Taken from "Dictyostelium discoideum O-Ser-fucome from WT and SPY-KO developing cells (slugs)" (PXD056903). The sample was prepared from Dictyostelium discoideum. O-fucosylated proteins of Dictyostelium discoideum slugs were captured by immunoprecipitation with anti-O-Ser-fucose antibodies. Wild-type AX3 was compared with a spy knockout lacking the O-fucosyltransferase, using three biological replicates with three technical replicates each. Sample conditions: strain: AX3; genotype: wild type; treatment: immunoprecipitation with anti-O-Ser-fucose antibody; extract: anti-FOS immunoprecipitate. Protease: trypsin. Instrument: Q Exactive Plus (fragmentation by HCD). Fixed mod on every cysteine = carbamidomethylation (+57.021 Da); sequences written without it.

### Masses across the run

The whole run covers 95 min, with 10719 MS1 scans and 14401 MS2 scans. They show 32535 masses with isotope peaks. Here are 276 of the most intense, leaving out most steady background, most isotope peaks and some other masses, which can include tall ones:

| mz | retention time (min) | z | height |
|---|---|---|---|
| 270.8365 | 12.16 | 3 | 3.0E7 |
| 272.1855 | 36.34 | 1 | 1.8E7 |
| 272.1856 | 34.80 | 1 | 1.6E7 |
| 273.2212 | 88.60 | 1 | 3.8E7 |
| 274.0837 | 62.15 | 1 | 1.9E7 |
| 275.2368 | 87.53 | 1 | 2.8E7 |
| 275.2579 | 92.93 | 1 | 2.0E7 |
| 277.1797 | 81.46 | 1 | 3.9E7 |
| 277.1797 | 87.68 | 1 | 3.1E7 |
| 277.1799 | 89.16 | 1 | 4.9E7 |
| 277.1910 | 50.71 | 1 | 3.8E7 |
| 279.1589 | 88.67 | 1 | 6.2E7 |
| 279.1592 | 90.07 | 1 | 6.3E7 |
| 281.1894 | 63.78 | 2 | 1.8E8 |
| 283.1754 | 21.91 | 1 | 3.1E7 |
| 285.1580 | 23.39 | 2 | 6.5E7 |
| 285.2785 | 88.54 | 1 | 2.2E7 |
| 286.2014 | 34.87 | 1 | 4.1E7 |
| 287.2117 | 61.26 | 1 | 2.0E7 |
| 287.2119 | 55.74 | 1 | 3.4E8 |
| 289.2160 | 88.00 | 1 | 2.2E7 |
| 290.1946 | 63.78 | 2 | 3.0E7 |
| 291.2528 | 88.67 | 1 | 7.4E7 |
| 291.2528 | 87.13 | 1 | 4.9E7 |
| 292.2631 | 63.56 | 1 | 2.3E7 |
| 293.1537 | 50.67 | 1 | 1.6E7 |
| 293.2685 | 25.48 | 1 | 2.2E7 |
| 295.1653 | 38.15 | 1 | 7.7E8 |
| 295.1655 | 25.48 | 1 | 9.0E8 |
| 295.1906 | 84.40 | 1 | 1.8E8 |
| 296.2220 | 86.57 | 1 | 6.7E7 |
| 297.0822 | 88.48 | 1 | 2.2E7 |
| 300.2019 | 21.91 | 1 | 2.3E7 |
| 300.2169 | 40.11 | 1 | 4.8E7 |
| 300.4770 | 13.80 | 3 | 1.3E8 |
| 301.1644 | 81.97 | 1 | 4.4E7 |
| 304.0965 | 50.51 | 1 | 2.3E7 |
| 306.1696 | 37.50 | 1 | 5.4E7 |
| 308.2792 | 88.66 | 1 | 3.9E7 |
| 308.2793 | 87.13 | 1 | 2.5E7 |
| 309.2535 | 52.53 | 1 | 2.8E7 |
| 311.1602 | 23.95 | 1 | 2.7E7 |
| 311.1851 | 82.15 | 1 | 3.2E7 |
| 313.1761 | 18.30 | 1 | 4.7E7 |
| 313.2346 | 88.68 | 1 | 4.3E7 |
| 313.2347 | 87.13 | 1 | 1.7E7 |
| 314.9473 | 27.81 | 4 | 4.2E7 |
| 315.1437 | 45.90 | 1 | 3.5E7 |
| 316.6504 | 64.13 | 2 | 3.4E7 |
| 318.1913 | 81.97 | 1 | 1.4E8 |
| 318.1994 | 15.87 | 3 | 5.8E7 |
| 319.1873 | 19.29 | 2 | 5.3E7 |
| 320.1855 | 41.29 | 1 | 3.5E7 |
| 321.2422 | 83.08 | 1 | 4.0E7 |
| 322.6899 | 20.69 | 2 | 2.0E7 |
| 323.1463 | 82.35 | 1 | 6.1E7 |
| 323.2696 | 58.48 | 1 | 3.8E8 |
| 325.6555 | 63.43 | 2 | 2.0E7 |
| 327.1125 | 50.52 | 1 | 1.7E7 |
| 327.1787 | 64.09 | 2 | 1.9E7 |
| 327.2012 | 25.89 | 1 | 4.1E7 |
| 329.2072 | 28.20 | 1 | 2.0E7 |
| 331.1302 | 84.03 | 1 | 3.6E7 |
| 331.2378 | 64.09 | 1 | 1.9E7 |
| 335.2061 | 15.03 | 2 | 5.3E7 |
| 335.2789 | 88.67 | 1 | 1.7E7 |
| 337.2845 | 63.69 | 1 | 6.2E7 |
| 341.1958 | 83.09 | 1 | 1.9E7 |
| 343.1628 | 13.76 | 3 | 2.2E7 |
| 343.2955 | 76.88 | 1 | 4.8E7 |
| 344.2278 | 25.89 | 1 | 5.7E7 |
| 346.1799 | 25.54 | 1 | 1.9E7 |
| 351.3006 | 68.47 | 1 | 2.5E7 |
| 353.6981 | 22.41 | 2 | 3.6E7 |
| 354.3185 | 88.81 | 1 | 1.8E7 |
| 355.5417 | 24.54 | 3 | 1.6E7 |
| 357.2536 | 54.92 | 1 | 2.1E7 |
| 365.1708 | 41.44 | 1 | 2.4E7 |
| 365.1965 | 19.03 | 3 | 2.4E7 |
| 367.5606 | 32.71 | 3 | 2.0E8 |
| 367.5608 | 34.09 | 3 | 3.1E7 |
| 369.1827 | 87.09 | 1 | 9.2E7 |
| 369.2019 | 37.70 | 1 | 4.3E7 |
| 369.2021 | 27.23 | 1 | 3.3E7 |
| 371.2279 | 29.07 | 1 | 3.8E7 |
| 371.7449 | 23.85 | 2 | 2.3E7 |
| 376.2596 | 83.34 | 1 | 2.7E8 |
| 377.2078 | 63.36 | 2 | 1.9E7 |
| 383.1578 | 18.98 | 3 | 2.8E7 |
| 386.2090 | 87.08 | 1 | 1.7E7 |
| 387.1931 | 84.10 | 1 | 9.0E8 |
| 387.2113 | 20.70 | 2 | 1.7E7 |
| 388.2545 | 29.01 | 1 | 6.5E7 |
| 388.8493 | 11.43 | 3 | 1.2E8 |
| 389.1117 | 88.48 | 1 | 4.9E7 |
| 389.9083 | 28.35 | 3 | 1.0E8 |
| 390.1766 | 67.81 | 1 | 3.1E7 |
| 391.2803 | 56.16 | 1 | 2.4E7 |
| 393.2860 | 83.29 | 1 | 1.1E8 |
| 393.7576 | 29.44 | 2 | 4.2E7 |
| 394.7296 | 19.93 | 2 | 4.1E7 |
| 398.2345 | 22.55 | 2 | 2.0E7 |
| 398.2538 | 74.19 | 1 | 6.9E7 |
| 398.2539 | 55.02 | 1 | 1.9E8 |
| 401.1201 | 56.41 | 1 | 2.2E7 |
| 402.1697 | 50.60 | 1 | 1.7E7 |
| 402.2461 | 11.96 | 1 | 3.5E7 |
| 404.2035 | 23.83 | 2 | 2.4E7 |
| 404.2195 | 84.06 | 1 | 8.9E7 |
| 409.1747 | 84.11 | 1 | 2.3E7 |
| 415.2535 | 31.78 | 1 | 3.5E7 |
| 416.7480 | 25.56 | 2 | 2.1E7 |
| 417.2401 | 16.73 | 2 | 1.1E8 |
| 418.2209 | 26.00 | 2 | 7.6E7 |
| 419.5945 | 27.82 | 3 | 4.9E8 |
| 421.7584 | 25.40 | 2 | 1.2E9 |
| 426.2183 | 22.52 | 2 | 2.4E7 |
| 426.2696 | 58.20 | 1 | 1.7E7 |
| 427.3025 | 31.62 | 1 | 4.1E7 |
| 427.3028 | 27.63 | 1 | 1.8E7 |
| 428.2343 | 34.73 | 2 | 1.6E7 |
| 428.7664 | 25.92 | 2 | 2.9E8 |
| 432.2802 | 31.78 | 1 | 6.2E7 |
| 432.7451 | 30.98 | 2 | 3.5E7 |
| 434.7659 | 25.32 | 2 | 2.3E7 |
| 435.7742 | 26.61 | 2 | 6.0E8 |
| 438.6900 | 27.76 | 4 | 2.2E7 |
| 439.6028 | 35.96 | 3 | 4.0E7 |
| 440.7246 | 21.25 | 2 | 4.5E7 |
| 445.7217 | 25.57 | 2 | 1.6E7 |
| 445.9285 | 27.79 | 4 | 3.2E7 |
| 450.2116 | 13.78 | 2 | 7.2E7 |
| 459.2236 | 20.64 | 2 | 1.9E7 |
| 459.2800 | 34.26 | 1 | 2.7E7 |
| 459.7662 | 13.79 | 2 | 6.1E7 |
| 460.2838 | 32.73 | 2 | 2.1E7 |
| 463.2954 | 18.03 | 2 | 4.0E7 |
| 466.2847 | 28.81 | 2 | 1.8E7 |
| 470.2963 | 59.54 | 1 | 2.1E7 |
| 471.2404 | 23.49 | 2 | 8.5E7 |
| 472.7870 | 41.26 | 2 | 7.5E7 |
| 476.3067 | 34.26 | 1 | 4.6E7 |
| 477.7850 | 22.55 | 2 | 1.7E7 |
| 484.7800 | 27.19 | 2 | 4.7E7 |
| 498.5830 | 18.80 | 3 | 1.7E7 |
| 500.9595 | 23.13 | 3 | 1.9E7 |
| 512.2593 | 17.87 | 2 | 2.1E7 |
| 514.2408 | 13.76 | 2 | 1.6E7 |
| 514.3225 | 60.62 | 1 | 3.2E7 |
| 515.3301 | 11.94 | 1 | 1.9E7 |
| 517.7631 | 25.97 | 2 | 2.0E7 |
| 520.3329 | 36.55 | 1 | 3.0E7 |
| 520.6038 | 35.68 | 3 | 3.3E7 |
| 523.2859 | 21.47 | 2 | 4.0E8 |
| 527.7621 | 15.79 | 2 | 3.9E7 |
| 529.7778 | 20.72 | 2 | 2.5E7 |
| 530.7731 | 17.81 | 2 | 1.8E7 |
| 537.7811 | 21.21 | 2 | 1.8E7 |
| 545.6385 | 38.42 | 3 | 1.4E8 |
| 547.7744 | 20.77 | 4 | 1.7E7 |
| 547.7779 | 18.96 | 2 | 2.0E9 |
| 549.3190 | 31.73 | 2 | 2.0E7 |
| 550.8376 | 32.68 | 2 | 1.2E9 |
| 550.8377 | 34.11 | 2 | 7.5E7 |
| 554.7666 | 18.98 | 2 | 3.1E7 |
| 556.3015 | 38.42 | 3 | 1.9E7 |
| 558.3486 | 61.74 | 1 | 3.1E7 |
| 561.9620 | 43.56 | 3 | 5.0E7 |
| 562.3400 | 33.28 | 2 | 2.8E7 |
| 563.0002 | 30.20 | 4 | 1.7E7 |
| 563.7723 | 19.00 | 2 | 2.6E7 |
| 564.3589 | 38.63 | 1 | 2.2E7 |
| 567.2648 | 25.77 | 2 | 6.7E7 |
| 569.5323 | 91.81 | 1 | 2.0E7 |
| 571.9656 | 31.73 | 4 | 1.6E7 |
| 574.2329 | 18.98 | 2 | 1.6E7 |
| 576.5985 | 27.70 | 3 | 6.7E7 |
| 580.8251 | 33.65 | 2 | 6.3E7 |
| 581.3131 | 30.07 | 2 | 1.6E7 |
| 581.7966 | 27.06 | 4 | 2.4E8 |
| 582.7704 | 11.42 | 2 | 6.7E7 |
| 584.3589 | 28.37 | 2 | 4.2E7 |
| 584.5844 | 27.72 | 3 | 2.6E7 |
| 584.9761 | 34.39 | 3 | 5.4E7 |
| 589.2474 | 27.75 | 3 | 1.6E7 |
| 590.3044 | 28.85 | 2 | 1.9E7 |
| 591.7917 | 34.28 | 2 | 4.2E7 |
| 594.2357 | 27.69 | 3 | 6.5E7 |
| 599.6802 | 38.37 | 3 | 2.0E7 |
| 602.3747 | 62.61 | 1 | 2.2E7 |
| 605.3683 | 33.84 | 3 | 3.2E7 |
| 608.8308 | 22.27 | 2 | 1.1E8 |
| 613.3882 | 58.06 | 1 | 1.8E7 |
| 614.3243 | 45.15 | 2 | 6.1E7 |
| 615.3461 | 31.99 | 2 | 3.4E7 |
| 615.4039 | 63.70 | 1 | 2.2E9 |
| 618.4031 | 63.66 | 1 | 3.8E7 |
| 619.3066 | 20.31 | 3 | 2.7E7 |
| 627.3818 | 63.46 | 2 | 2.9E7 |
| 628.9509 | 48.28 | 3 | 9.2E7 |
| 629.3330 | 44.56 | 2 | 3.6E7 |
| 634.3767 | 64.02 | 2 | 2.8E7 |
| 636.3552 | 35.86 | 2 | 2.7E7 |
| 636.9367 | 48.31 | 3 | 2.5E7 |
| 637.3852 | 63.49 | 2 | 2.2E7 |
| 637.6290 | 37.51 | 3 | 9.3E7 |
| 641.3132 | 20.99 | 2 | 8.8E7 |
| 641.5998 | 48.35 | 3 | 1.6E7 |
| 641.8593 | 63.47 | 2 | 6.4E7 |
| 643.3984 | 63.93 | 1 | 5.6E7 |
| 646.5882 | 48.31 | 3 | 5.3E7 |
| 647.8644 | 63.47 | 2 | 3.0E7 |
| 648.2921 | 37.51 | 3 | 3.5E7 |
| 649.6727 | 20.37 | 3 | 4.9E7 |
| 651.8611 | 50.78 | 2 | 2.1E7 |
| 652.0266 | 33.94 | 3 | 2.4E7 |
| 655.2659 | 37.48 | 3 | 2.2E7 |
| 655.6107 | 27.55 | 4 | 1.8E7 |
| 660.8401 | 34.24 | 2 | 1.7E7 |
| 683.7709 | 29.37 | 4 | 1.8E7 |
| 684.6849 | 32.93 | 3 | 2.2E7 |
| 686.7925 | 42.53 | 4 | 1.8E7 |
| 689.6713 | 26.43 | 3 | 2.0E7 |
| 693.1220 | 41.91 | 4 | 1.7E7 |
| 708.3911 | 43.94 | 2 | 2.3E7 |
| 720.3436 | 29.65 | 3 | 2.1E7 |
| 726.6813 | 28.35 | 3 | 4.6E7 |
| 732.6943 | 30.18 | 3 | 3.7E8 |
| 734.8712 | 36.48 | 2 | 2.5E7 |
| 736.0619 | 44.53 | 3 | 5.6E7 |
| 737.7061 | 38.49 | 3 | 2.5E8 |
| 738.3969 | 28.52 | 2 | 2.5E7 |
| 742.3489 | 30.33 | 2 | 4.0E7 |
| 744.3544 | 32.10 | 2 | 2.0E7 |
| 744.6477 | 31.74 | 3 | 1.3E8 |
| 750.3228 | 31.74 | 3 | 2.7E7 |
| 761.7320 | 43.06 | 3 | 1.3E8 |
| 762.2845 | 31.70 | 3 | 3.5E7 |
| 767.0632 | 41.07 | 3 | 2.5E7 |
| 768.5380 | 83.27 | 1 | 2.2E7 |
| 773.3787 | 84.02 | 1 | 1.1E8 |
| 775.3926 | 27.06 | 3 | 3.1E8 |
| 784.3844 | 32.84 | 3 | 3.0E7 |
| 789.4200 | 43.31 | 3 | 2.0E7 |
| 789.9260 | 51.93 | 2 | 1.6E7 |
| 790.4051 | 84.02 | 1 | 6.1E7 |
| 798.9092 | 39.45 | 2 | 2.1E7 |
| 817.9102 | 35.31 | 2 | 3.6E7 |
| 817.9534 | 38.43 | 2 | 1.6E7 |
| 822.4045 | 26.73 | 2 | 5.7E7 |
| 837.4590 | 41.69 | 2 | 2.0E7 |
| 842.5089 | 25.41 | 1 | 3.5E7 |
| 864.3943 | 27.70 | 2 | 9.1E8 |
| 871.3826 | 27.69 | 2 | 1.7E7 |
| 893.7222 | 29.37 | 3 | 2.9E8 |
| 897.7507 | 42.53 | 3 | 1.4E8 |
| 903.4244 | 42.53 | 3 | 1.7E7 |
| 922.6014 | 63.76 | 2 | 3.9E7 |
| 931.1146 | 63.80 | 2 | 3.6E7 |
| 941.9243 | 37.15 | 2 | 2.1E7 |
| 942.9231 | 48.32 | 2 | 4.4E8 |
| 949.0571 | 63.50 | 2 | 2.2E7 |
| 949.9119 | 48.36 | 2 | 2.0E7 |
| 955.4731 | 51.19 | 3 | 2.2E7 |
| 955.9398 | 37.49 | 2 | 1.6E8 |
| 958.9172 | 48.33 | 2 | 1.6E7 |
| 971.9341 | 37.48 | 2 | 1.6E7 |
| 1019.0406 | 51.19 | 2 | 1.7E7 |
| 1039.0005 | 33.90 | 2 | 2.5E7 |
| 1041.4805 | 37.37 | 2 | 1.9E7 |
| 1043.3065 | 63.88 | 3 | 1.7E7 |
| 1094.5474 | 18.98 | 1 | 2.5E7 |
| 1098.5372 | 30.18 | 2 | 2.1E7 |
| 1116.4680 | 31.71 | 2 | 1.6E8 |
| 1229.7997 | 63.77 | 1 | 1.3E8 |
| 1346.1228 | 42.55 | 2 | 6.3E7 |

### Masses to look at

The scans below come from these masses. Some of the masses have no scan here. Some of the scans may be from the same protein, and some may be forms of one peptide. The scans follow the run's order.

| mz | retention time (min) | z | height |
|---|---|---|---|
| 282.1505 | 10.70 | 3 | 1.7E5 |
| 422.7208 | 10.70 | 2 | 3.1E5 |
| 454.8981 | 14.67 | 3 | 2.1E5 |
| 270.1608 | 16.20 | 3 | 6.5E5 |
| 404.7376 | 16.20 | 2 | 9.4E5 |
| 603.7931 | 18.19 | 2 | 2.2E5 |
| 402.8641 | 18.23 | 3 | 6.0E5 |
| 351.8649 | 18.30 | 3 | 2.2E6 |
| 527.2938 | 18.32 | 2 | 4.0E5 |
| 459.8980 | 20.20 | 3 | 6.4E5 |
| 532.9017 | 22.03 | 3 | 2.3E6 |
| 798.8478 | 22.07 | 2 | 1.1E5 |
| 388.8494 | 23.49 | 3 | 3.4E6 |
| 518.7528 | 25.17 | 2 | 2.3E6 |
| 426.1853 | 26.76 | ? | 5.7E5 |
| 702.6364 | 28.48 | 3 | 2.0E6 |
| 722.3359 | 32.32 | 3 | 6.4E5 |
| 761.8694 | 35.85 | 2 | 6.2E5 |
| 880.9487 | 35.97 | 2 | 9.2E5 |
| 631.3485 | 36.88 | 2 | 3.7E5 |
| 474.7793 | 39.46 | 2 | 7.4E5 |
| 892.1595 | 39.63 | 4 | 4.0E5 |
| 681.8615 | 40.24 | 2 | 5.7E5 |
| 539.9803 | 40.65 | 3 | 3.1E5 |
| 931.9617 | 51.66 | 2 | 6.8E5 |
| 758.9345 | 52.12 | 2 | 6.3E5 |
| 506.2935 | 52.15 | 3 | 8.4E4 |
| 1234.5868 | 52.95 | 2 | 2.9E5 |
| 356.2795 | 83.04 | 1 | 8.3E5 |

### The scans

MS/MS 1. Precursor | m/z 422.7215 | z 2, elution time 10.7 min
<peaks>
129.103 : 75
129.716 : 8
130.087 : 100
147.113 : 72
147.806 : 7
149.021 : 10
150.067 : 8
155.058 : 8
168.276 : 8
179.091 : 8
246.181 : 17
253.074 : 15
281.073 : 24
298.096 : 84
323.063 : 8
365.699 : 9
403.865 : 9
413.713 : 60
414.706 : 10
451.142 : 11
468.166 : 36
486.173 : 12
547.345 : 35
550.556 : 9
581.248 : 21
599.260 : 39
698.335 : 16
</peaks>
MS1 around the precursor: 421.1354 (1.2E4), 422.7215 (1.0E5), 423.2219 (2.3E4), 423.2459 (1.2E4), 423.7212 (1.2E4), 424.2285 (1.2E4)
Best hit: CHSTLVK [95%]
Fragment annotation:
  129.103 y1-H2O
  130.087 y1-NH3
  147.113 y1
  246.181 y2
  298.096 b2
  413.713 parent-H2O++
  468.166 b4-H2O
  486.173 b4
  547.345 y5
  581.248 b5-H2O
  599.260 b5
  698.335 b6

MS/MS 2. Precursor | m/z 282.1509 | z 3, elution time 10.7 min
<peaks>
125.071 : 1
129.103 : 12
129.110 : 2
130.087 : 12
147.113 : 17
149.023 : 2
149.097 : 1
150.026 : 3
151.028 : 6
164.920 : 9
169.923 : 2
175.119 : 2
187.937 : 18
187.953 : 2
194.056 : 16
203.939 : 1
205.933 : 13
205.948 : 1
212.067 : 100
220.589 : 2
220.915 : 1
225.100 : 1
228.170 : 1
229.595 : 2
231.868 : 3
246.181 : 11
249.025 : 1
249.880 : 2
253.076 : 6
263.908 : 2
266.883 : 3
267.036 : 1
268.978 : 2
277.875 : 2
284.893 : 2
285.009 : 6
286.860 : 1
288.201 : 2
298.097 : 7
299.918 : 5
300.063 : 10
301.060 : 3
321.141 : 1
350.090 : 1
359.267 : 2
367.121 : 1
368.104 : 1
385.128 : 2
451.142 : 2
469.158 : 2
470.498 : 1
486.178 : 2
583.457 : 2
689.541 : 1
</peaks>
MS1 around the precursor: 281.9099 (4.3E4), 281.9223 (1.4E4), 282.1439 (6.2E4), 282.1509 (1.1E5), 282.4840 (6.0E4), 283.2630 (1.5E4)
The same neutral mass as scan 1, at another charge and at about the same time. Recurring here: that scan's b2, b4, y1 and y2.
Best hit: CHSTLVK [95%]
Fragment annotation:
  129.103 y1-H2O
  130.087 y1-NH3
  147.113 y1
  228.170 y2-H2O
  246.181 y2
  298.097 b2
  359.267 y3
  367.121 b3-H2O
  385.128 b3
  486.178 b4

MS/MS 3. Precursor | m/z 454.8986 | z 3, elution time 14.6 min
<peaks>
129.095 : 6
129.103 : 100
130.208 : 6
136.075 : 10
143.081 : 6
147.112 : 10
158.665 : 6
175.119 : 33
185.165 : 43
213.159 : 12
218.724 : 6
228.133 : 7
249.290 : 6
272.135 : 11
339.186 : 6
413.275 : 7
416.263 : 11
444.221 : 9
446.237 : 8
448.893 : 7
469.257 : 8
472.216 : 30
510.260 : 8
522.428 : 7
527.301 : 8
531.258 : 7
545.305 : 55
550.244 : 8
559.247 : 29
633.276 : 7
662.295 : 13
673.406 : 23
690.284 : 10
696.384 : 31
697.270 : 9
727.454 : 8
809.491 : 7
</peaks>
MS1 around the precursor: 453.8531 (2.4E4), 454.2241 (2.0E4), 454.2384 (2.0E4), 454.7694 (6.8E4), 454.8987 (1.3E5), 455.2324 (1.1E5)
Best hit: RDAESMKEQIR [99%]
Fragment annotation:
  175.119 y1
  272.135 b2
  416.263 y3
  444.221 a4
  446.237 y7++
  448.893 parent-H2O+++
  472.216 b4
  527.301 y4-H2O
  545.305 y4
  559.247 b5
  662.295 a6
  673.406 y5
  690.284 b6

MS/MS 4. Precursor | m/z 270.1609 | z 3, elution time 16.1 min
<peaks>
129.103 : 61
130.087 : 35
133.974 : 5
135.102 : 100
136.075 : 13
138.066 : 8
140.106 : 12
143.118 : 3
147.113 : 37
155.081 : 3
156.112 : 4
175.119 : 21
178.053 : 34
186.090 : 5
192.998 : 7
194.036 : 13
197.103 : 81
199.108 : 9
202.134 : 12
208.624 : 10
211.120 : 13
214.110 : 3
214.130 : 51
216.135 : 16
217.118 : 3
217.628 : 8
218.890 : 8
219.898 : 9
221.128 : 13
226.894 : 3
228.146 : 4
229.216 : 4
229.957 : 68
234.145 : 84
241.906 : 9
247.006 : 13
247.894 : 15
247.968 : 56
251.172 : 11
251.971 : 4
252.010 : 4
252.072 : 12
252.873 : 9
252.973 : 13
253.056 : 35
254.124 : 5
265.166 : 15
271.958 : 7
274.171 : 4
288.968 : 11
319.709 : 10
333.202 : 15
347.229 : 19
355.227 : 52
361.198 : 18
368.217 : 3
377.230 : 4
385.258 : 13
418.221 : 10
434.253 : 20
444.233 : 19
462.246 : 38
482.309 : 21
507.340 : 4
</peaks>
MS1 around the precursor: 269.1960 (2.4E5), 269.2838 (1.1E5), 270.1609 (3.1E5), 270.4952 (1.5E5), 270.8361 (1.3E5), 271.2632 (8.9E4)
Best hit: GRFTISK [95%]
Fragment annotation:
  129.103 y1-H2O
  130.087 y1-NH3
  147.113 y1
  197.103 b2-NH3
  214.130 b2
  216.135 y2-H2O
  217.118 y2-NH3
  234.145 y2
  333.202 a3
  347.229 y3
  361.198 b3
  434.253 a4
  444.233 b4-H2O
  462.246 b4

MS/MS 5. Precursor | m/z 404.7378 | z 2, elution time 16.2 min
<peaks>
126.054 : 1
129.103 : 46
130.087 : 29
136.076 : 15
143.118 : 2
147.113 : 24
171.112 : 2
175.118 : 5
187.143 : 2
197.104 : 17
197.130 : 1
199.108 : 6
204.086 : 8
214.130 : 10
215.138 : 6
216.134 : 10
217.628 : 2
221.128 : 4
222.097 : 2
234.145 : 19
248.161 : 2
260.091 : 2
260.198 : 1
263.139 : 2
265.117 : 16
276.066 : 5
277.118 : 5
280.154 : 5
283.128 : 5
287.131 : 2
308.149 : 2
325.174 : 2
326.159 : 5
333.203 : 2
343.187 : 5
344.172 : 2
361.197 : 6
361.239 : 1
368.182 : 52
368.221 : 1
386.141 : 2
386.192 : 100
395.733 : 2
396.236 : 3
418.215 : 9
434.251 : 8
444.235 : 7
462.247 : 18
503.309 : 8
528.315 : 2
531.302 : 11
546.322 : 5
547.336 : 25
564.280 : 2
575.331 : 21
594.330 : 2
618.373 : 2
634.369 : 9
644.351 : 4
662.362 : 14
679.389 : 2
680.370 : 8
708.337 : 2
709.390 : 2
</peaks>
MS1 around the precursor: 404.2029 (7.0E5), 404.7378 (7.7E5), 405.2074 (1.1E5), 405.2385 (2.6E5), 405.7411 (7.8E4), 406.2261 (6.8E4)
Same neutral mass as scan 4, in a different charge state and at about the same time. Shared peaks include that scan's b2, b3, b4, y1 and y2.
Best hit: GRFTISK [95%]
Fragment annotation:
  129.103 y1-H2O
  130.087 y1-NH3
  147.113 y1
  197.104 b2-NH3
  214.130 b2
  216.134 y2-H2O
  234.145 y2
  333.203 a3
  343.187 b3-H2O
  344.172 b3-NH3
  361.197 b3
  395.733 parent-H2O++
  434.251 a4
  444.235 b4-H2O
  462.247 b4
  547.336 a5
  575.331 b5
  634.369 a6
  644.351 b6-H2O
  662.362 b6

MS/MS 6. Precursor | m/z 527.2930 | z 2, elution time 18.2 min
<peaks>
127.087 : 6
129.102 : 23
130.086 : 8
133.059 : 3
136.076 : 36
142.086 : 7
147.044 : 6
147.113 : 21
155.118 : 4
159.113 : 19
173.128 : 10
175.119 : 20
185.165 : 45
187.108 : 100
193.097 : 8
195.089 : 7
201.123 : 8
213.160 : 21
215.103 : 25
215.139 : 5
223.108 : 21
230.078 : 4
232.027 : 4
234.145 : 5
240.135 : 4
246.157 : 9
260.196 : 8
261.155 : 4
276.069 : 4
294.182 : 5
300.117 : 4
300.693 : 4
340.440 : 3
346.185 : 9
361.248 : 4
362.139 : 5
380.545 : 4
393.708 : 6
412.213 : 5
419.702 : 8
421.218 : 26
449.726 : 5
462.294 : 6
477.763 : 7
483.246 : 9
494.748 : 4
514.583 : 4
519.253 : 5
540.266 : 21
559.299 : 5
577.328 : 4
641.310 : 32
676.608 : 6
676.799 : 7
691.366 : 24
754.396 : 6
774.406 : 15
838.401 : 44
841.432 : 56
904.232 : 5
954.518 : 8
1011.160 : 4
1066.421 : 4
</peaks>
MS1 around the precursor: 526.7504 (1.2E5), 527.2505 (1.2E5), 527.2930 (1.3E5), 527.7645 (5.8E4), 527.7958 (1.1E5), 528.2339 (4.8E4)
Best hit: VLSLTGHGNR [99%]
Fragment annotation:
  175.119 y1
  185.165 a2
  213.160 b2
  346.185 y3
  412.213 y8-H2O++
  421.218 y8++
  477.763 y9++
  483.246 y4
  540.266 y5
  641.310 y6
  754.396 y7
  841.432 y8
  954.518 y9

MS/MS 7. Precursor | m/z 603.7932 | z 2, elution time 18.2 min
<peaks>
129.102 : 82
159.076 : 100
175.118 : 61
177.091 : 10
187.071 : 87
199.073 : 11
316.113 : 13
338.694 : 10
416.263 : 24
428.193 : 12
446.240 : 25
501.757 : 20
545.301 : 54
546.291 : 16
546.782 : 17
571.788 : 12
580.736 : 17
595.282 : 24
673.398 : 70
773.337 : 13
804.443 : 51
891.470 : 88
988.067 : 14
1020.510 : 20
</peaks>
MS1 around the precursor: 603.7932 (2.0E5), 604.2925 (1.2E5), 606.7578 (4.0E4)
Compared with scan 3, this peptide measures about 156.10 Da lighter. Recurring here: scan 3's y1, y3, y4, y5 and y7++. Shifted by that mass: that scan's b4 to 316.113 (b3 here).
Best hit: DAESMKEQIR [99%]
Fragment annotation:
  159.076 a2
  175.118 y1
  187.071 b2
  316.113 b3
  416.263 y3
  446.240 y7++
  501.757 y8-H2O++
  545.301 y4
  595.282 parent-NH3++
  673.398 y5
  804.443 y6
  891.470 y7
  1020.510 y8

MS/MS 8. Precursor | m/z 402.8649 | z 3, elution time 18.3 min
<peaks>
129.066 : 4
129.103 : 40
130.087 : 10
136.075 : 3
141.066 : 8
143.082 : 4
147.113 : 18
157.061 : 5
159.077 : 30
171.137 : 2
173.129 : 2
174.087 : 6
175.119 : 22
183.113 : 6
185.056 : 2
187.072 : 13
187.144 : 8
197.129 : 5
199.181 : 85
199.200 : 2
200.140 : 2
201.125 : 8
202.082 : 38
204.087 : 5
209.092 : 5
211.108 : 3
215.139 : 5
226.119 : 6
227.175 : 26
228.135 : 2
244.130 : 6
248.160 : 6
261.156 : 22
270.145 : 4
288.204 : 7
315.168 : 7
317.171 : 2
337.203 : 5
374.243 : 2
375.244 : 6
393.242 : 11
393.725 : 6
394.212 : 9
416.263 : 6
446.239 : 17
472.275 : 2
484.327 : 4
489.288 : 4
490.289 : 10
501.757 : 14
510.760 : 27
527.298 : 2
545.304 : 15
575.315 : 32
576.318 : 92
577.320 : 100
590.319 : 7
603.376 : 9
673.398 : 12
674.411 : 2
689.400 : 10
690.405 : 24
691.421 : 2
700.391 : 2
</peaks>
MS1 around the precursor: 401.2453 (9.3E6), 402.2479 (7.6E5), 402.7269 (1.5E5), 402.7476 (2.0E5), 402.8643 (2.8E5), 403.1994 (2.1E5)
The same neutral mass as scan 7, in a different charge state and at about the same time. Recurring here: scan 7's b2, y1, y3, y4, y5 and y7++.
Best hit: DAESMKEQIR [99%]
Fragment annotation:
  159.077 a2
  175.119 y1
  187.072 b2
  288.204 y2
  337.203 y5++
  394.212 y6-NH3++
  416.263 y3
  446.239 y7++
  501.757 y8-H2O++
  510.760 y8++
  527.298 y4-H2O
  545.304 y4
  673.398 y5

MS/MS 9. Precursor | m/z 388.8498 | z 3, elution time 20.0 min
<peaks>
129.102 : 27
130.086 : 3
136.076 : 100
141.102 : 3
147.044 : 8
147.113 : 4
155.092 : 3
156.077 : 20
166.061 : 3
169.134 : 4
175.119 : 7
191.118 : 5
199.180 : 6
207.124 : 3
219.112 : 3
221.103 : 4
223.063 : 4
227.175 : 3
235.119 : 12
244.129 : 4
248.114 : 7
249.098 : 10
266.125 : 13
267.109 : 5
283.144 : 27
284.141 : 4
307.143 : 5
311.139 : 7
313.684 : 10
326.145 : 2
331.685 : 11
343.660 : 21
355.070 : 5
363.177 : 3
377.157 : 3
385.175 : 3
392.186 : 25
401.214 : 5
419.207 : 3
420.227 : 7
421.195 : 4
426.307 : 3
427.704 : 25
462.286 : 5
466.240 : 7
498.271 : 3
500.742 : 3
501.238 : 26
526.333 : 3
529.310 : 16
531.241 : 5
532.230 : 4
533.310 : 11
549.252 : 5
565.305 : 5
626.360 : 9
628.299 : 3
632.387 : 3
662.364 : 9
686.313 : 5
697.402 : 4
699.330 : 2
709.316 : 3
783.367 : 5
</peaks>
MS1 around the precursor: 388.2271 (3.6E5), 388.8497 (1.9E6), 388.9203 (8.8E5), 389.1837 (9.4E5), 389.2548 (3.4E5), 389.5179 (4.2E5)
Best hit: YYKFDENGK isolated at M+1 [50%]
Fragment annotation:
  129.102 y1-H2O
  130.086 y1-NH3
  136.076 imm Y
  147.113 y1
  219.112 b3-H2O++
  419.207 y7++
  500.742 y8++
  501.238 y8++ 13C
  709.316 y6

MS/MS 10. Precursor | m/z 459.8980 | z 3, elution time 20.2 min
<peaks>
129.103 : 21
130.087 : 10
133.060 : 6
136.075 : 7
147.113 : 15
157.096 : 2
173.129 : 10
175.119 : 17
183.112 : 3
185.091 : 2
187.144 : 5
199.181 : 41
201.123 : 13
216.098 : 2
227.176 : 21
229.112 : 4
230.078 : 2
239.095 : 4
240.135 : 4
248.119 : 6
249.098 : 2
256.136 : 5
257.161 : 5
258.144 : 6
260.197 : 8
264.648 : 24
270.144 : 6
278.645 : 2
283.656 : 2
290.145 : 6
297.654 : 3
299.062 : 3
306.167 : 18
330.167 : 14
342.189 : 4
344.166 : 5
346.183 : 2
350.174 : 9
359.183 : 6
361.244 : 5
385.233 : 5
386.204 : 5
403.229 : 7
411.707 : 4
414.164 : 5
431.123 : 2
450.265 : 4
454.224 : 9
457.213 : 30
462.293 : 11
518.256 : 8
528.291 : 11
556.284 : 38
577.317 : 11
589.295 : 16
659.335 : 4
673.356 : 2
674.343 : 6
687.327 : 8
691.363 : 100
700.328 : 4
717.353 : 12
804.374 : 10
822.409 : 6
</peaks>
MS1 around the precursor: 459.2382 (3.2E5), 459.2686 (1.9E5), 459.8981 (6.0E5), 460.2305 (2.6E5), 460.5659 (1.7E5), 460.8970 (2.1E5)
Best hit: ANRDVMNDTTLK [99%]
Fragment annotation:
  129.103 y1-H2O
  130.087 y1-NH3
  147.113 y1
  229.112 b4++
  230.078 internal ND
  260.197 y2
  278.645 b5++
  342.189 b3
  344.166 b6++
  346.183 y6++
  361.244 y3
  411.707 y7++
  454.224 parent-NH3+++
  457.213 b4
  462.293 y4
  528.291 a5
  556.284 b5
  577.317 y5
  659.335 a6
  673.356 y6-H2O
  674.343 y6-NH3
  687.327 b6
  691.363 y6
  822.409 y7
Probably mixed in: LSQADIDR, charge 2, m/z 459.24; its peaks: y1 175.119, b2 201.123, y2 290.145, y3 403.229, y4 518.256, y5 589.295, y6 717.353

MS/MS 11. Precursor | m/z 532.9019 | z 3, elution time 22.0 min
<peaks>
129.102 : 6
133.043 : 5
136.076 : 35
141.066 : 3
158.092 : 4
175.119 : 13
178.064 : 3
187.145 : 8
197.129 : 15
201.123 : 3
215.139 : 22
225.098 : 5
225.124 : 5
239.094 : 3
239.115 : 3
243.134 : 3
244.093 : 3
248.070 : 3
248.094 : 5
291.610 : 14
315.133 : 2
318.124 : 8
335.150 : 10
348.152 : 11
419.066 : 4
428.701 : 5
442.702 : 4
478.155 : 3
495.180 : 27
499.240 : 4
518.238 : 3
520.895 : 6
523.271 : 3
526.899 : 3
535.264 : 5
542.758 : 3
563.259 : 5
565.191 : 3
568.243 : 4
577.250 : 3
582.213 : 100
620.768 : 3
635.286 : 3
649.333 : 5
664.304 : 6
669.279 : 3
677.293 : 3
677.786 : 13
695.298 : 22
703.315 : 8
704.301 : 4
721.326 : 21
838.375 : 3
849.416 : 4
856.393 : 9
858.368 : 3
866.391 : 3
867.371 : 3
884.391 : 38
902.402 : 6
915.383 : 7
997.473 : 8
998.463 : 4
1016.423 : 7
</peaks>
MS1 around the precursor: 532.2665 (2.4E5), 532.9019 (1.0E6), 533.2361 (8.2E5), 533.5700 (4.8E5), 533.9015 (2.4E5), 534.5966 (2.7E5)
Best hit: ELNSHTGYLSCCR [99%]
Fragment annotation:
  133.043 imm C(cam)
  136.076 imm Y
  158.092 y1-NH3
  175.119 y1
  201.123 internal LS
  215.139 a2
  225.098 internal SH
  225.124 b2-H2O
  239.115 internal HT
  243.134 b2
  248.070 internal SC
  248.094 y3++
  291.610 y4++
  318.124 y2-NH3
  335.150 y2
  348.152 y5++
  442.702 b8-H2O++
  478.155 y3-NH3
  495.180 y3
  499.240 b9-H2O++
  526.899 parent-H2O+++
  542.758 b10-H2O++
  563.259 b5-H2O
  565.191 y4-NH3
  568.243 y9-H2O++
  577.250 y9++
  582.213 y4
  620.768 y10++
  664.304 b6-H2O
  669.279 y11-NH3++
  677.293 y5-H2O
  677.786 y11++
  695.298 y5
  721.326 b7-H2O
  858.368 y6
  884.391 b8-H2O
  902.402 b8
  915.383 y7
  997.473 b9-H2O
  998.463 b9-NH3
  1016.423 y8

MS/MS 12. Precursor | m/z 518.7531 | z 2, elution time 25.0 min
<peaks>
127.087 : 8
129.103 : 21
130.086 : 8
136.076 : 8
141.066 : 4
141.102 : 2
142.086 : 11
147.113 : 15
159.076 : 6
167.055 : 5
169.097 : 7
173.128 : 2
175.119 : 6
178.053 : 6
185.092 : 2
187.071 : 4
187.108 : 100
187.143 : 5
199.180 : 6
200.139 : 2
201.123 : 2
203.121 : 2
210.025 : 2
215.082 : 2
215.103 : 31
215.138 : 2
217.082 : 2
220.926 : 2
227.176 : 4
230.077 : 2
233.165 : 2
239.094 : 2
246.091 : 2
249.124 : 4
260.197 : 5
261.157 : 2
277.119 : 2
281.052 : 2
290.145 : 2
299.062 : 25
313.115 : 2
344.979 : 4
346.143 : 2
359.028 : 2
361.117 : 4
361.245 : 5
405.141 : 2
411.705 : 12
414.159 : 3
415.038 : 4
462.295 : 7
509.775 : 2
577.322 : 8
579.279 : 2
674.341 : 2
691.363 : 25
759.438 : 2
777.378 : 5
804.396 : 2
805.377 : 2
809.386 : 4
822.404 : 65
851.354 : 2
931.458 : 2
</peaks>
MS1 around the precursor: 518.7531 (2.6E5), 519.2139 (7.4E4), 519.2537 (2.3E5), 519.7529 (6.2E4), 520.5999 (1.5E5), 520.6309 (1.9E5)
Compared with scan 10, this peptide measures about 341.18 Da lighter. The peaks in common include that scan's y1, y2, y3, y4, y5, y6, y7 and y7++. Moved by the same mass: that scan's b5 to 215.103 (b2 here), b6 to 346.143 (b3 here).
Best hit: DVMNDTTLK [99%]
Fragment annotation:
  129.103 y1-H2O
  130.086 y1-NH3
  147.113 y1
  187.108 a2
  187.143 internal TL-CO
  215.103 b2
  215.138 internal TL
  217.082 internal DT
  230.077 internal ND
  246.091 internal MN
  260.197 y2
  346.143 b3
  361.117 internal MND
  361.245 y3
  411.705 y7++
  462.295 y4
  577.322 y5
  674.341 y6-NH3
  691.363 y6
  804.396 y7-H2O
  805.377 y7-NH3
  822.404 y7

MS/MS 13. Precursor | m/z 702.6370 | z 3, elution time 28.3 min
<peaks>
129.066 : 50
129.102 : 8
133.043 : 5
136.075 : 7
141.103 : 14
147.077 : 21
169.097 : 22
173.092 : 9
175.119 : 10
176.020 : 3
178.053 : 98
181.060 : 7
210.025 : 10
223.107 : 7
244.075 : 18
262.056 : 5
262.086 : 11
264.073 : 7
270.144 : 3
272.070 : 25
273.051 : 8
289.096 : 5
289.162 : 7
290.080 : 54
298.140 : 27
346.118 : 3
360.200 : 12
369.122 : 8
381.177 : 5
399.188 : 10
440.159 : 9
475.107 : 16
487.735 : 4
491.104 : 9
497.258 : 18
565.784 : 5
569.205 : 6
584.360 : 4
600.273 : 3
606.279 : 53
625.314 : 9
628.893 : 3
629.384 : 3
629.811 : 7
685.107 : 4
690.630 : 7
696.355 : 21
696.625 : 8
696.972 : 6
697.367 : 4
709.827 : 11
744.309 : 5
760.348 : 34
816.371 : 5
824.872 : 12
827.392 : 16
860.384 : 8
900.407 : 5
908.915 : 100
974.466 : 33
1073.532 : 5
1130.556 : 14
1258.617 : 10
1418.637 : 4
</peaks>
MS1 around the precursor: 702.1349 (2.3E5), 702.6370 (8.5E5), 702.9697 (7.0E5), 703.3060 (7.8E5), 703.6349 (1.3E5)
Best hit: ECPAETCGAGVFMAQHANR [99%]
Fragment annotation:
  129.066 internal GA
  133.043 imm C(cam)
  141.103 internal PA-CO
  169.097 internal PA
  175.119 y1
  262.086 a2
  272.070 b2-H2O
  289.096 internal CGA
  289.162 y2
  290.080 b2
  298.140 internal PAE
  346.118 internal CGAG
  360.200 y3
  369.122 b3-H2O
  399.188 internal PAET
  440.159 b4-H2O
  487.735 y8++
  497.258 y4
  565.784 y10++
  569.205 b5-H2O
  606.279 y17+++
  625.314 y5
  629.811 y12++
  696.355 y6
  696.625 parent-H2O+++
  696.972 parent-NH3+++
  709.827 y13++
  760.348 y14++
  824.872 y15++
  827.392 y7
  860.384 y16++
  900.407 y17-NH3++
  908.915 y17++
  974.466 y8
  1073.532 y9
  1130.556 y10
  1258.617 y12
  1418.637 y13

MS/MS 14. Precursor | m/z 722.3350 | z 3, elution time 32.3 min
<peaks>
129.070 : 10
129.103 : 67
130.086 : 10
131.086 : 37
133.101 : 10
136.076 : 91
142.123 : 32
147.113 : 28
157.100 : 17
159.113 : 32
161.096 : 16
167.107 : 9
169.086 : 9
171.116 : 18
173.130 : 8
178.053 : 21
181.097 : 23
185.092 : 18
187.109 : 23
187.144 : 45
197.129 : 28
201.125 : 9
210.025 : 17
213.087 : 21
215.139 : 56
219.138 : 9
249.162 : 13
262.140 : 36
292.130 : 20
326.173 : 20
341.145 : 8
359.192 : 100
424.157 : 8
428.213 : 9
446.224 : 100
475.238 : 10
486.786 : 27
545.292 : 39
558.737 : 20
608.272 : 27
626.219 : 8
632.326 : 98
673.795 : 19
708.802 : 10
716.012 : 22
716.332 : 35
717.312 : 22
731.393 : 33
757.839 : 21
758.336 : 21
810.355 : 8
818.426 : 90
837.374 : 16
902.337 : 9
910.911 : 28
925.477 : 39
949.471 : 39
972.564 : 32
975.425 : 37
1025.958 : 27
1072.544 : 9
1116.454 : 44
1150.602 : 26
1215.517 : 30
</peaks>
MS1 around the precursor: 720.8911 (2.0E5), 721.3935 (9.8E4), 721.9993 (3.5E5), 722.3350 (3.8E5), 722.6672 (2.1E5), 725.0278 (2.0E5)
Best hit: ITEFSDHNGDVMSVSVSPDK isolated at M+1 [99%]
Fragment annotation:
  129.103 y1-H2O
  130.086 y1-NH3
  147.113 y1
  159.113 internal SV-CO
  185.092 internal SP
  187.109 internal SV
  187.144 a2
  197.129 b2-H2O
  213.087 internal PD
  215.139 b2
  262.140 y2
  326.173 b3-H2O
  359.192 y3
  424.157 internal DHNG
  428.213 y4-H2O
  446.224 y4
  475.238 y9++
  545.292 y5
  558.737 b10++
  608.272 b11++
  632.326 y6
  673.795 b12++
  716.332 parent-NH3+++
  717.312 b13++
  731.393 y7
  757.839 b14-H2O++
  758.336 b14-NH3++
  810.355 b15++
  818.426 y8
  837.374 y16++
  910.911 y17++
  949.471 y9
  975.425 y18++
  1025.958 y19++
  1116.454 b10
  1215.517 b11

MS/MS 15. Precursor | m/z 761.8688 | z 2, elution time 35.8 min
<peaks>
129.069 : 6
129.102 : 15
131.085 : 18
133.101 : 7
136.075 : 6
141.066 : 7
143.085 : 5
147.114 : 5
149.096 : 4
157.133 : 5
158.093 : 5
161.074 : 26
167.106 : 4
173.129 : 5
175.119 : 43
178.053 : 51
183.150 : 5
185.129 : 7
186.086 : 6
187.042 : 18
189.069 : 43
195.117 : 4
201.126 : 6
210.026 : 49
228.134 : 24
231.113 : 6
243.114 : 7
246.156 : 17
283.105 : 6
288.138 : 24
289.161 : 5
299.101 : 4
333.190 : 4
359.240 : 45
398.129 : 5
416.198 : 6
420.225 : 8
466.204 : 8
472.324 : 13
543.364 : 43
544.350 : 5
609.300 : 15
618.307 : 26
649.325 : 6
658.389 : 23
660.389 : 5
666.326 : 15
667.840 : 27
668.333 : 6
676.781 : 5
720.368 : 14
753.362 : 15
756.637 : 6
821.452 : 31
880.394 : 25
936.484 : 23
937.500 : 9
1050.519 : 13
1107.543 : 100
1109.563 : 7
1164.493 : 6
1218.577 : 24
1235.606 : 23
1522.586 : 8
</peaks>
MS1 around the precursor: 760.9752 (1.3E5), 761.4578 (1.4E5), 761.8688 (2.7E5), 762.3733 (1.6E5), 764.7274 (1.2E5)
Best hit: GMVQGNDYDAILAR [99%]
Fragment annotation:
  136.075 imm Y
  157.133 internal AI-CO
  158.093 y1-NH3
  161.074 a2
  175.119 y1
  185.129 internal AI
  186.086 internal QG
  189.069 b2
  228.134 internal VQ
  246.156 y2
  288.138 b3
  359.240 y3
  416.198 b4
  472.324 y4
  543.364 y5
  609.300 y11-H2O++
  618.307 y11++
  658.389 y6
  667.840 y12++
  753.362 parent-NH3++
  821.452 y7
  936.484 y8
  1050.519 y9
  1107.543 y10
  1164.493 b11
  1218.577 y11-NH3
  1235.606 y11

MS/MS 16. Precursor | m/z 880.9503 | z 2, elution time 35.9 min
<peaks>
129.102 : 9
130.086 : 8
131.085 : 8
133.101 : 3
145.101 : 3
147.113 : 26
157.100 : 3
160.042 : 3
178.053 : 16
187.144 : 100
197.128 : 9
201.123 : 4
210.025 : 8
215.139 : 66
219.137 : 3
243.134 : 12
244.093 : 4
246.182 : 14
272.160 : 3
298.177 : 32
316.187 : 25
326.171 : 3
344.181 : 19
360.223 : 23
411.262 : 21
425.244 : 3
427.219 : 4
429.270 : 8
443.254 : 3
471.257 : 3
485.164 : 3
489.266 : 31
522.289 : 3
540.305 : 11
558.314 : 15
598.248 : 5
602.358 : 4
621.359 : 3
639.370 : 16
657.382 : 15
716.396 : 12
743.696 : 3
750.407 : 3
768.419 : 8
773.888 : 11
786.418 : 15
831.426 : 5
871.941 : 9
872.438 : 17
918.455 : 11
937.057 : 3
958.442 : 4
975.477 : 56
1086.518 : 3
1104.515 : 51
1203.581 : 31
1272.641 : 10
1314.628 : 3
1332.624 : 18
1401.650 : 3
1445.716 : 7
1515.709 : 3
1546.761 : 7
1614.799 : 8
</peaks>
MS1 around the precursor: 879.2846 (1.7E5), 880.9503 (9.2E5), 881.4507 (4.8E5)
Best hit: TITLEVEGSDNIENVK [99%]
Fragment annotation:
  129.102 y1-H2O
  130.086 y1-NH3
  147.113 y1
  187.144 a2
  197.128 b2-H2O
  215.139 b2
  243.134 internal LE
  244.093 internal EN
  246.182 y2
  298.177 b3-H2O
  316.187 b3
  326.171 internal TLE-H2O
  344.181 internal TLE
  360.223 y3
  411.262 b4-H2O
  429.270 b4
  471.257 y4-H2O
  489.266 y4
  540.305 b5-H2O
  558.314 b5
  602.358 y5
  639.370 b6-H2O
  657.382 b6
  716.396 y6
  768.419 b7-H2O
  773.888 y14++
  786.418 b7
  831.426 y7
  871.941 parent-H2O++
  872.438 parent-NH3++
  918.455 y8
  958.442 y9-NH3
  975.477 y9
  1086.518 y10-H2O
  1104.515 y10
  1203.581 y11
  1272.641 b12
  1314.628 y12-H2O
  1332.624 y12
  1401.650 b13
  1445.716 y13
  1515.709 b14
  1546.761 y14
  1614.799 b15

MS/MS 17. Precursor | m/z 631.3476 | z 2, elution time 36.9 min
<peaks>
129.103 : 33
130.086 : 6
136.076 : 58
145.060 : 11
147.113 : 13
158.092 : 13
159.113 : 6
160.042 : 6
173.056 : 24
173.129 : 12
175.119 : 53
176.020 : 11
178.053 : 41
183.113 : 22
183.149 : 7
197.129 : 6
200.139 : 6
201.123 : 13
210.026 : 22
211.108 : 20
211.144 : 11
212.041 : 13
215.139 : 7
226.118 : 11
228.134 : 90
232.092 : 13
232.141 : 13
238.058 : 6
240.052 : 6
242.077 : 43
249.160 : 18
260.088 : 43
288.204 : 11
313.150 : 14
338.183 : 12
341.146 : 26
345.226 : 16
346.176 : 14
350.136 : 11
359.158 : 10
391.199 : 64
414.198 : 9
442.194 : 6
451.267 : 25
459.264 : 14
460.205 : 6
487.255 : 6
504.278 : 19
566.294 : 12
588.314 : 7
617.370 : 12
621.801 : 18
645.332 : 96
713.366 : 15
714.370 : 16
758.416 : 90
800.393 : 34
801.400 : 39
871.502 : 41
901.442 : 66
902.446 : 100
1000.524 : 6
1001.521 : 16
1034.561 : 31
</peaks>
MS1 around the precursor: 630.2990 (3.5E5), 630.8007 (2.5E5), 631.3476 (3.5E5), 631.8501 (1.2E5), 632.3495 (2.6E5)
Best hit: LNYILGNEIGR [99%]
Fragment annotation:
  136.076 imm Y
  158.092 y1-NH3
  175.119 y1
  200.139 a2
  211.108 b2-NH3
  228.134 b2
  232.141 y2
  345.226 y3
  391.199 b3
  414.198 internal LGNE
  487.255 b4-NH3
  504.278 b4
  566.294 y10-NH3++
  588.314 y5
  617.370 b5
  645.332 y6
  758.416 y7
  871.502 y8
  1034.561 y9

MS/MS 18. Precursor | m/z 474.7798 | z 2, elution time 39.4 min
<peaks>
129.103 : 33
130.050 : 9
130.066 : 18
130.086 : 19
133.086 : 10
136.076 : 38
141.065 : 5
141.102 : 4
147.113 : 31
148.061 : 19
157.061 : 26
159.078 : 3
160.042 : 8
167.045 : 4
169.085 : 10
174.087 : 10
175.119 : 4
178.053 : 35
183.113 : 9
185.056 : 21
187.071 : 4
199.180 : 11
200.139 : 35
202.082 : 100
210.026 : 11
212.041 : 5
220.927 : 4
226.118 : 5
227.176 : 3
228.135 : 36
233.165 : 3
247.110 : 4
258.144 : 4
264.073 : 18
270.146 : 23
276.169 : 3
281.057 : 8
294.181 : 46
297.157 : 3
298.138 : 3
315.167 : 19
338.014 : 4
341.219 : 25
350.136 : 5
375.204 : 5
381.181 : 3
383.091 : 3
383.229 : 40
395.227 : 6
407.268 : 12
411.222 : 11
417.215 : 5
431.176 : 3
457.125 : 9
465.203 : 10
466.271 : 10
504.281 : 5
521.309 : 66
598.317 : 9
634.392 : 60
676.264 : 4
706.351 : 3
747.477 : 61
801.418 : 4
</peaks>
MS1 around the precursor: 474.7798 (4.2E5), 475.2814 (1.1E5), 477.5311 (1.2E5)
Best hit: SNLINIFK [99%]
Fragment annotation:
  129.103 y1-H2O
  130.086 y1-NH3
  147.113 y1
  174.087 a2
  185.056 b2-NH3
  199.180 internal LI-CO
  200.139 internal NL-CO
  202.082 b2
  227.176 internal LI
  228.135 internal NL
  276.169 y2-H2O
  294.181 y2
  297.157 b3-H2O
  298.138 b3-NH3
  315.167 b3
  341.219 internal NLI
  375.204 internal NIF
  407.268 y3
  411.222 b4-NH3
  466.271 parent-NH3++
  504.281 y4-NH3
  521.309 y4
  634.392 y5
  747.477 y6

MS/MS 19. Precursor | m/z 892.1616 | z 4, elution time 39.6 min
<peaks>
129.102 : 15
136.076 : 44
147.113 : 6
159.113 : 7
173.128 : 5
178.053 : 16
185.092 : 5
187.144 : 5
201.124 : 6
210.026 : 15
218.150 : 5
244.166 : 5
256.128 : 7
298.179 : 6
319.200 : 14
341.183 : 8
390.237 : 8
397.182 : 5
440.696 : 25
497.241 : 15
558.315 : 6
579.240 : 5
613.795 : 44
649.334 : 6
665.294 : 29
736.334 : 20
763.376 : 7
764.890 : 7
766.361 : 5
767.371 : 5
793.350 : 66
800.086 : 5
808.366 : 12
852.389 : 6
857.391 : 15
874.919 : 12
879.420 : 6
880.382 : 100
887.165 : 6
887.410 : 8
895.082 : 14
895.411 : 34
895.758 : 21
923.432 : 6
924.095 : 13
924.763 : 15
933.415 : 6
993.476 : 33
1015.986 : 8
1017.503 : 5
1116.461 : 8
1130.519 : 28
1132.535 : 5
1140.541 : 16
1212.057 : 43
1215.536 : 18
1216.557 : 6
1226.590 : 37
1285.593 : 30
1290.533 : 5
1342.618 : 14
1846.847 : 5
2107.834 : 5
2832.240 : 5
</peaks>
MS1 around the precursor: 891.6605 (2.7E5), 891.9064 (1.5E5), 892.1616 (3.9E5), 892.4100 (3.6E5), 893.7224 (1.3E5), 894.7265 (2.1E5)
Best hit: ITEFSDHNGDVMSVSVSPDKNYFISGACDATAK isolated at M+3 [90%]
Fragment annotation:
  129.102 y1-H2O
  136.076 imm Y
  147.113 y1
  185.092 internal SP
  187.144 a2
  201.124 y2-NH3
  218.150 y2
  319.200 y3
  341.183 internal PDK
  390.237 y4
  397.182 y8++
  440.696 y9++
  497.241 y10++
  665.294 y6
  736.334 y7
  793.350 y8
  808.366 b22+++
  857.391 b23+++
  879.420 y16++
  880.382 y9
  887.165 parent-NH3++++
  887.410 parent-NH3++++ 13C
  895.082 b24+++
  895.411 b24+++ 13C
  924.095 b25+++
  993.476 y10
  1015.986 y19++
  1116.461 b10
  1130.519 b21++
  1140.541 y11
  1212.057 b22++
  1215.536 b11
  1285.593 b23++

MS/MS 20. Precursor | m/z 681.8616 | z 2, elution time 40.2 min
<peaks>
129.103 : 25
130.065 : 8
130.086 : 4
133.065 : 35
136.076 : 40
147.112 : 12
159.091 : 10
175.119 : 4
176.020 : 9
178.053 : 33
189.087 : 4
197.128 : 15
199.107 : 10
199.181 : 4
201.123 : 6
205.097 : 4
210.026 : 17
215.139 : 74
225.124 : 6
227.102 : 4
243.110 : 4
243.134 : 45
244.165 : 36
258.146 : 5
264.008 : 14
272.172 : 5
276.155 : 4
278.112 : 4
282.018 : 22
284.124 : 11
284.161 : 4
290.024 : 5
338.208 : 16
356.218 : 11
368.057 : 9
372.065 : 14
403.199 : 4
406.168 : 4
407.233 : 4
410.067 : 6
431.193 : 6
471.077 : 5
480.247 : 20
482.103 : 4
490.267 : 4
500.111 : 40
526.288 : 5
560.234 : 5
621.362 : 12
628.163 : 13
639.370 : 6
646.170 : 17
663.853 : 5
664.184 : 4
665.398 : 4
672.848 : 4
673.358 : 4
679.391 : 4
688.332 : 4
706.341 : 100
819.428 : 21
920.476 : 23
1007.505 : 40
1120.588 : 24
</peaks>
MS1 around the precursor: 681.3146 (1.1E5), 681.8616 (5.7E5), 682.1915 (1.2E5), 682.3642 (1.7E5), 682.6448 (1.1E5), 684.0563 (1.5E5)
Best hit: ELLSTLPEGFEK [99%]
Fragment annotation:
  129.103 y1-H2O
  130.086 y1-NH3
  147.112 y1
  189.087 internal ST
  199.107 internal PE-CO
  201.123 internal LS
  205.097 internal GF
  215.139 a2
  225.124 b2-H2O
  227.102 internal PE
  243.134 b2
  258.146 y2-H2O
  276.155 y2
  284.124 internal PEG
  338.208 b3-H2O
  356.218 b3
  431.193 internal PEGF
  480.247 y4
  526.288 b5-H2O
  560.234 internal PEGFE
  639.370 b6-H2O
  688.332 y6-H2O
  706.341 y6
  819.428 y7
  920.476 y8
  1007.505 y9
  1120.588 y10

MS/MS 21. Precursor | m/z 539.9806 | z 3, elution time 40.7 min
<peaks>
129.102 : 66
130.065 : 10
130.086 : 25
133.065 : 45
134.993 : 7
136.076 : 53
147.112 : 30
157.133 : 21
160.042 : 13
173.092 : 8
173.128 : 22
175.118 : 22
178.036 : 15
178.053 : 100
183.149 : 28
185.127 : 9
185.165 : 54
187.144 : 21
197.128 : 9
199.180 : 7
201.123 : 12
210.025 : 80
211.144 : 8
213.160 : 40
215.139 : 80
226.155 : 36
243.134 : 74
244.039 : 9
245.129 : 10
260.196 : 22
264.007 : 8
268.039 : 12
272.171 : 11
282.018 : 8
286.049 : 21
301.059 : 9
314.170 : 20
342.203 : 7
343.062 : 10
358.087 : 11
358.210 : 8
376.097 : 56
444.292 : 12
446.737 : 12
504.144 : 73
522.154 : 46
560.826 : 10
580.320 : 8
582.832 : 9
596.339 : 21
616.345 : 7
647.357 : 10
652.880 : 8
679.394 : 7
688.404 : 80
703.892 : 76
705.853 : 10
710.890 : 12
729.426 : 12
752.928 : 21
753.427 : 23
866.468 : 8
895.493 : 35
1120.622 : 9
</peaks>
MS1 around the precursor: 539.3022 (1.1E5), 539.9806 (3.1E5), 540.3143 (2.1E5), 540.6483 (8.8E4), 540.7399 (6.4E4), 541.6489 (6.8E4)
Best hit: IEALAPKPFLYDLK [99%]
Fragment annotation:
  129.102 y1-H2O
  130.086 y1-NH3
  136.076 imm Y
  147.112 y1
  215.139 a2
  243.134 b2
  260.196 y2
  314.170 b3
  358.210 internal PFL
  560.826 y9++
  596.339 y10++
  652.880 y11++
  679.394 y12-H2O++
  688.404 y12++
  752.928 y13++
  753.427 y13++ 13C
  895.493 y7
  1120.622 y9

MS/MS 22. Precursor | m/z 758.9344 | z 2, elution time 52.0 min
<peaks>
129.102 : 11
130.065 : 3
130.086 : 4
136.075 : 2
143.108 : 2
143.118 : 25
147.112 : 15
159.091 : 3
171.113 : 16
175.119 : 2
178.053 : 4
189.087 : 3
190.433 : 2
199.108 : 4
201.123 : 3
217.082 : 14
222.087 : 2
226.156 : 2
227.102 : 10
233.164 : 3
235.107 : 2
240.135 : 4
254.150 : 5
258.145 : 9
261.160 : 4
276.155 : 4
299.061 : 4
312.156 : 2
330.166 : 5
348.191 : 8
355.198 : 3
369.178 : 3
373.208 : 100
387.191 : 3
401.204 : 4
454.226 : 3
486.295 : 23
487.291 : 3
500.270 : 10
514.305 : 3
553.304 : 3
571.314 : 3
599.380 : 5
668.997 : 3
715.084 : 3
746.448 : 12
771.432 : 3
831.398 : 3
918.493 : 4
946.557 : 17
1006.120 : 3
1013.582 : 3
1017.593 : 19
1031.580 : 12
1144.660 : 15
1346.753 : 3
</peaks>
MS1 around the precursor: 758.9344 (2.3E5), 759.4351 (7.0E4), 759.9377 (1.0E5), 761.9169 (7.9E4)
Best hit: AVSELASLFIIPEK [99%]
Fragment annotation:
  129.102 y1-H2O
  130.086 y1-NH3
  143.118 a2
  147.112 y1
  171.113 b2
  189.087 internal SE-CO
  199.108 internal PE-CO
  201.123 internal SL
  217.082 internal SE
  227.102 internal PE
  233.164 internal LF-CO
  240.135 b3-H2O
  258.145 b3
  261.160 internal LF
  276.155 y2
  312.156 internal SEL-H2O
  330.166 internal SEL
  348.191 internal SLF
  355.198 y3-H2O
  369.178 b4-H2O
  373.208 y3
  387.191 b4
  401.204 internal SELA
  486.295 y4
  500.270 b5
  553.304 b6-H2O
  571.314 b6
  599.380 y5
  746.448 y6
  771.432 b8
  918.493 b9
  946.557 y8
  1013.582 b10-H2O
  1017.593 y9
  1031.580 b10
  1144.660 b11
  1346.753 y12

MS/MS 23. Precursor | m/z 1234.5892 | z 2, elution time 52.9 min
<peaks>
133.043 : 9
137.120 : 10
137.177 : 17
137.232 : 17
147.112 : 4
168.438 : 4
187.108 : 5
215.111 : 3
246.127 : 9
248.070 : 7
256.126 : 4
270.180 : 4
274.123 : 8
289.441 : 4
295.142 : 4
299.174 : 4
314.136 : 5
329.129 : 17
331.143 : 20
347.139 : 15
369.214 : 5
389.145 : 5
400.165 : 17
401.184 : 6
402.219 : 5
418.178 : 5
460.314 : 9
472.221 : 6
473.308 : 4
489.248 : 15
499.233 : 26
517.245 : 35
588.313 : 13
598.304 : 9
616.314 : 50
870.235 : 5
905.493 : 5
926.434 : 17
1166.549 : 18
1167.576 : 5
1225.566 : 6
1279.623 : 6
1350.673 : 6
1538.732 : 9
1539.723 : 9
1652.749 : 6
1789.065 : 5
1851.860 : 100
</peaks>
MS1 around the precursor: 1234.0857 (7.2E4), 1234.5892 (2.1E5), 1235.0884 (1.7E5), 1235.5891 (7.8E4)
Best hit: VSCLGVPTDGMALCTGSWDSLLK isolated at M+1 [90%]
Fragment annotation:
  133.043 imm C(cam)
  147.112 y1
  187.108 b2
  246.127 internal CL-CO
  248.070 internal SC
  270.180 internal LGV
  274.123 internal CL
  314.136 internal PTD
  329.129 b3-H2O
  331.143 internal CLG
  347.139 b3
  389.145 internal SWD
  418.178 internal SCLG
  460.314 y4
  489.248 a5
  499.233 b5-H2O
  517.245 b5
  588.313 a6
  598.304 b6-H2O
  616.314 b6
  926.434 y17++
  1166.549 y10
  1225.566 parent-NH3++
  1350.673 y12
  1538.732 y14
  1539.723 y14 13C
  1851.860 y17

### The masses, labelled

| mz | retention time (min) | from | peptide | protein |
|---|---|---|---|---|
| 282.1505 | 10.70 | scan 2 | CHSTLVK | ubqC |
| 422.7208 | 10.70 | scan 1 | CHSTLVK | ubqC |
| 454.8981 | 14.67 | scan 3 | RDAESMKEQIR | gpbA |
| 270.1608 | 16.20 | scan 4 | GRFTISK | - |
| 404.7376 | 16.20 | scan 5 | GRFTISK | - |
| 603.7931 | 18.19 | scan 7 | DAESMKEQIR | gpbA |
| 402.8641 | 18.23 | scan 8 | DAESMKEQIR | gpbA |
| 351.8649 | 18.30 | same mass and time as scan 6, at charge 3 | VLSLTGHGNR | gpbA |
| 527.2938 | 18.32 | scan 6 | VLSLTGHGNR | gpbA |
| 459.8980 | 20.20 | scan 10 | ANRDVMNDTTLK | gpbA |
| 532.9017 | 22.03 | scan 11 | ELNSHTGYLSCCR | gpbA |
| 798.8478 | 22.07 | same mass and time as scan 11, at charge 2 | ELNSHTGYLSCCR | gpbA |
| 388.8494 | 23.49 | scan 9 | YYKFDENGK isolated at M+1 (uncertain) | ubqC, if the peptide is right |
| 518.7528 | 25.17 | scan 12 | DVMNDTTLK | gpbA |
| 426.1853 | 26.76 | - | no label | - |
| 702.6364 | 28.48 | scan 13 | ECPAETCGAGVFMAQHANR | ubqC |
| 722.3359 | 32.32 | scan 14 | ITEFSDHNGDVMSVSVSPDK isolated at M+1 | gpbA |
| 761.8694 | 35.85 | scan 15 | GMVQGNDYDAILAR | Mitofilin (Q55BP9) |
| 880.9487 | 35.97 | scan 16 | TITLEVEGSDNIENVK | ubqC (or a close relative) |
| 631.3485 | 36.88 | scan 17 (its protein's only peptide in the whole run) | LNYILGNEIGR | DDB_G0282429 (rests on one peptide) |
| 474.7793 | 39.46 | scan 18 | SNLINIFK | Mitofilin (Q55BP9) |
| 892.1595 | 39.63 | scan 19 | ITEFSDHNGDVMSVSVSPDKNYFISGACDATAK isolated at M+3 | gpbA |
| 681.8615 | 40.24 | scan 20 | ELLSTLPEGFEK | Mitofilin (Q55BP9) |
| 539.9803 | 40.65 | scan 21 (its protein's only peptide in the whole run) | IEALAPKPFLYDLK | snrpf (rests on one peptide) |
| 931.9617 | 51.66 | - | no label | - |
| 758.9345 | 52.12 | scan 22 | AVSELASLFIIPEK | Mitofilin (Q55BP9) |
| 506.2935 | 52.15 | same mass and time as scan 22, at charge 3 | AVSELASLFIIPEK | Mitofilin (Q55BP9) |
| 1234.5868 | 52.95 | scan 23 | VSCLGVPTDGMALCTGSWDSLLK isolated at M+1 | gpbA |
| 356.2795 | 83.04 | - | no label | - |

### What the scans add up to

- Scans 1, 2, 13 and 16: 3 peptides of Ubiquitin-ribosomal protein eS31 fusion protein (ubqC, P14797). These scans cover residues 12-27, 121-139 and 145-151 of its 154 residues. 1 of the peptides could also come from a close relative. Scan 9 may belong here too.
- Scans 3, 6, 7, 8, 10, 11, 12, 14, 19 and 23: 9 peptides of Guanine nucleotide-binding protein subunit beta (gpbA, P36408). These scans cover residues 14-36, 145-157, 184-216 and 312-344 of its 347 residues.
- Scans 15, 18, 20 and 22: 4 peptides of Mitofilin (DDB_G0270412, Q55BP9). These scans cover residues 434-441, 505-516 and 553-580 of its 660 residues.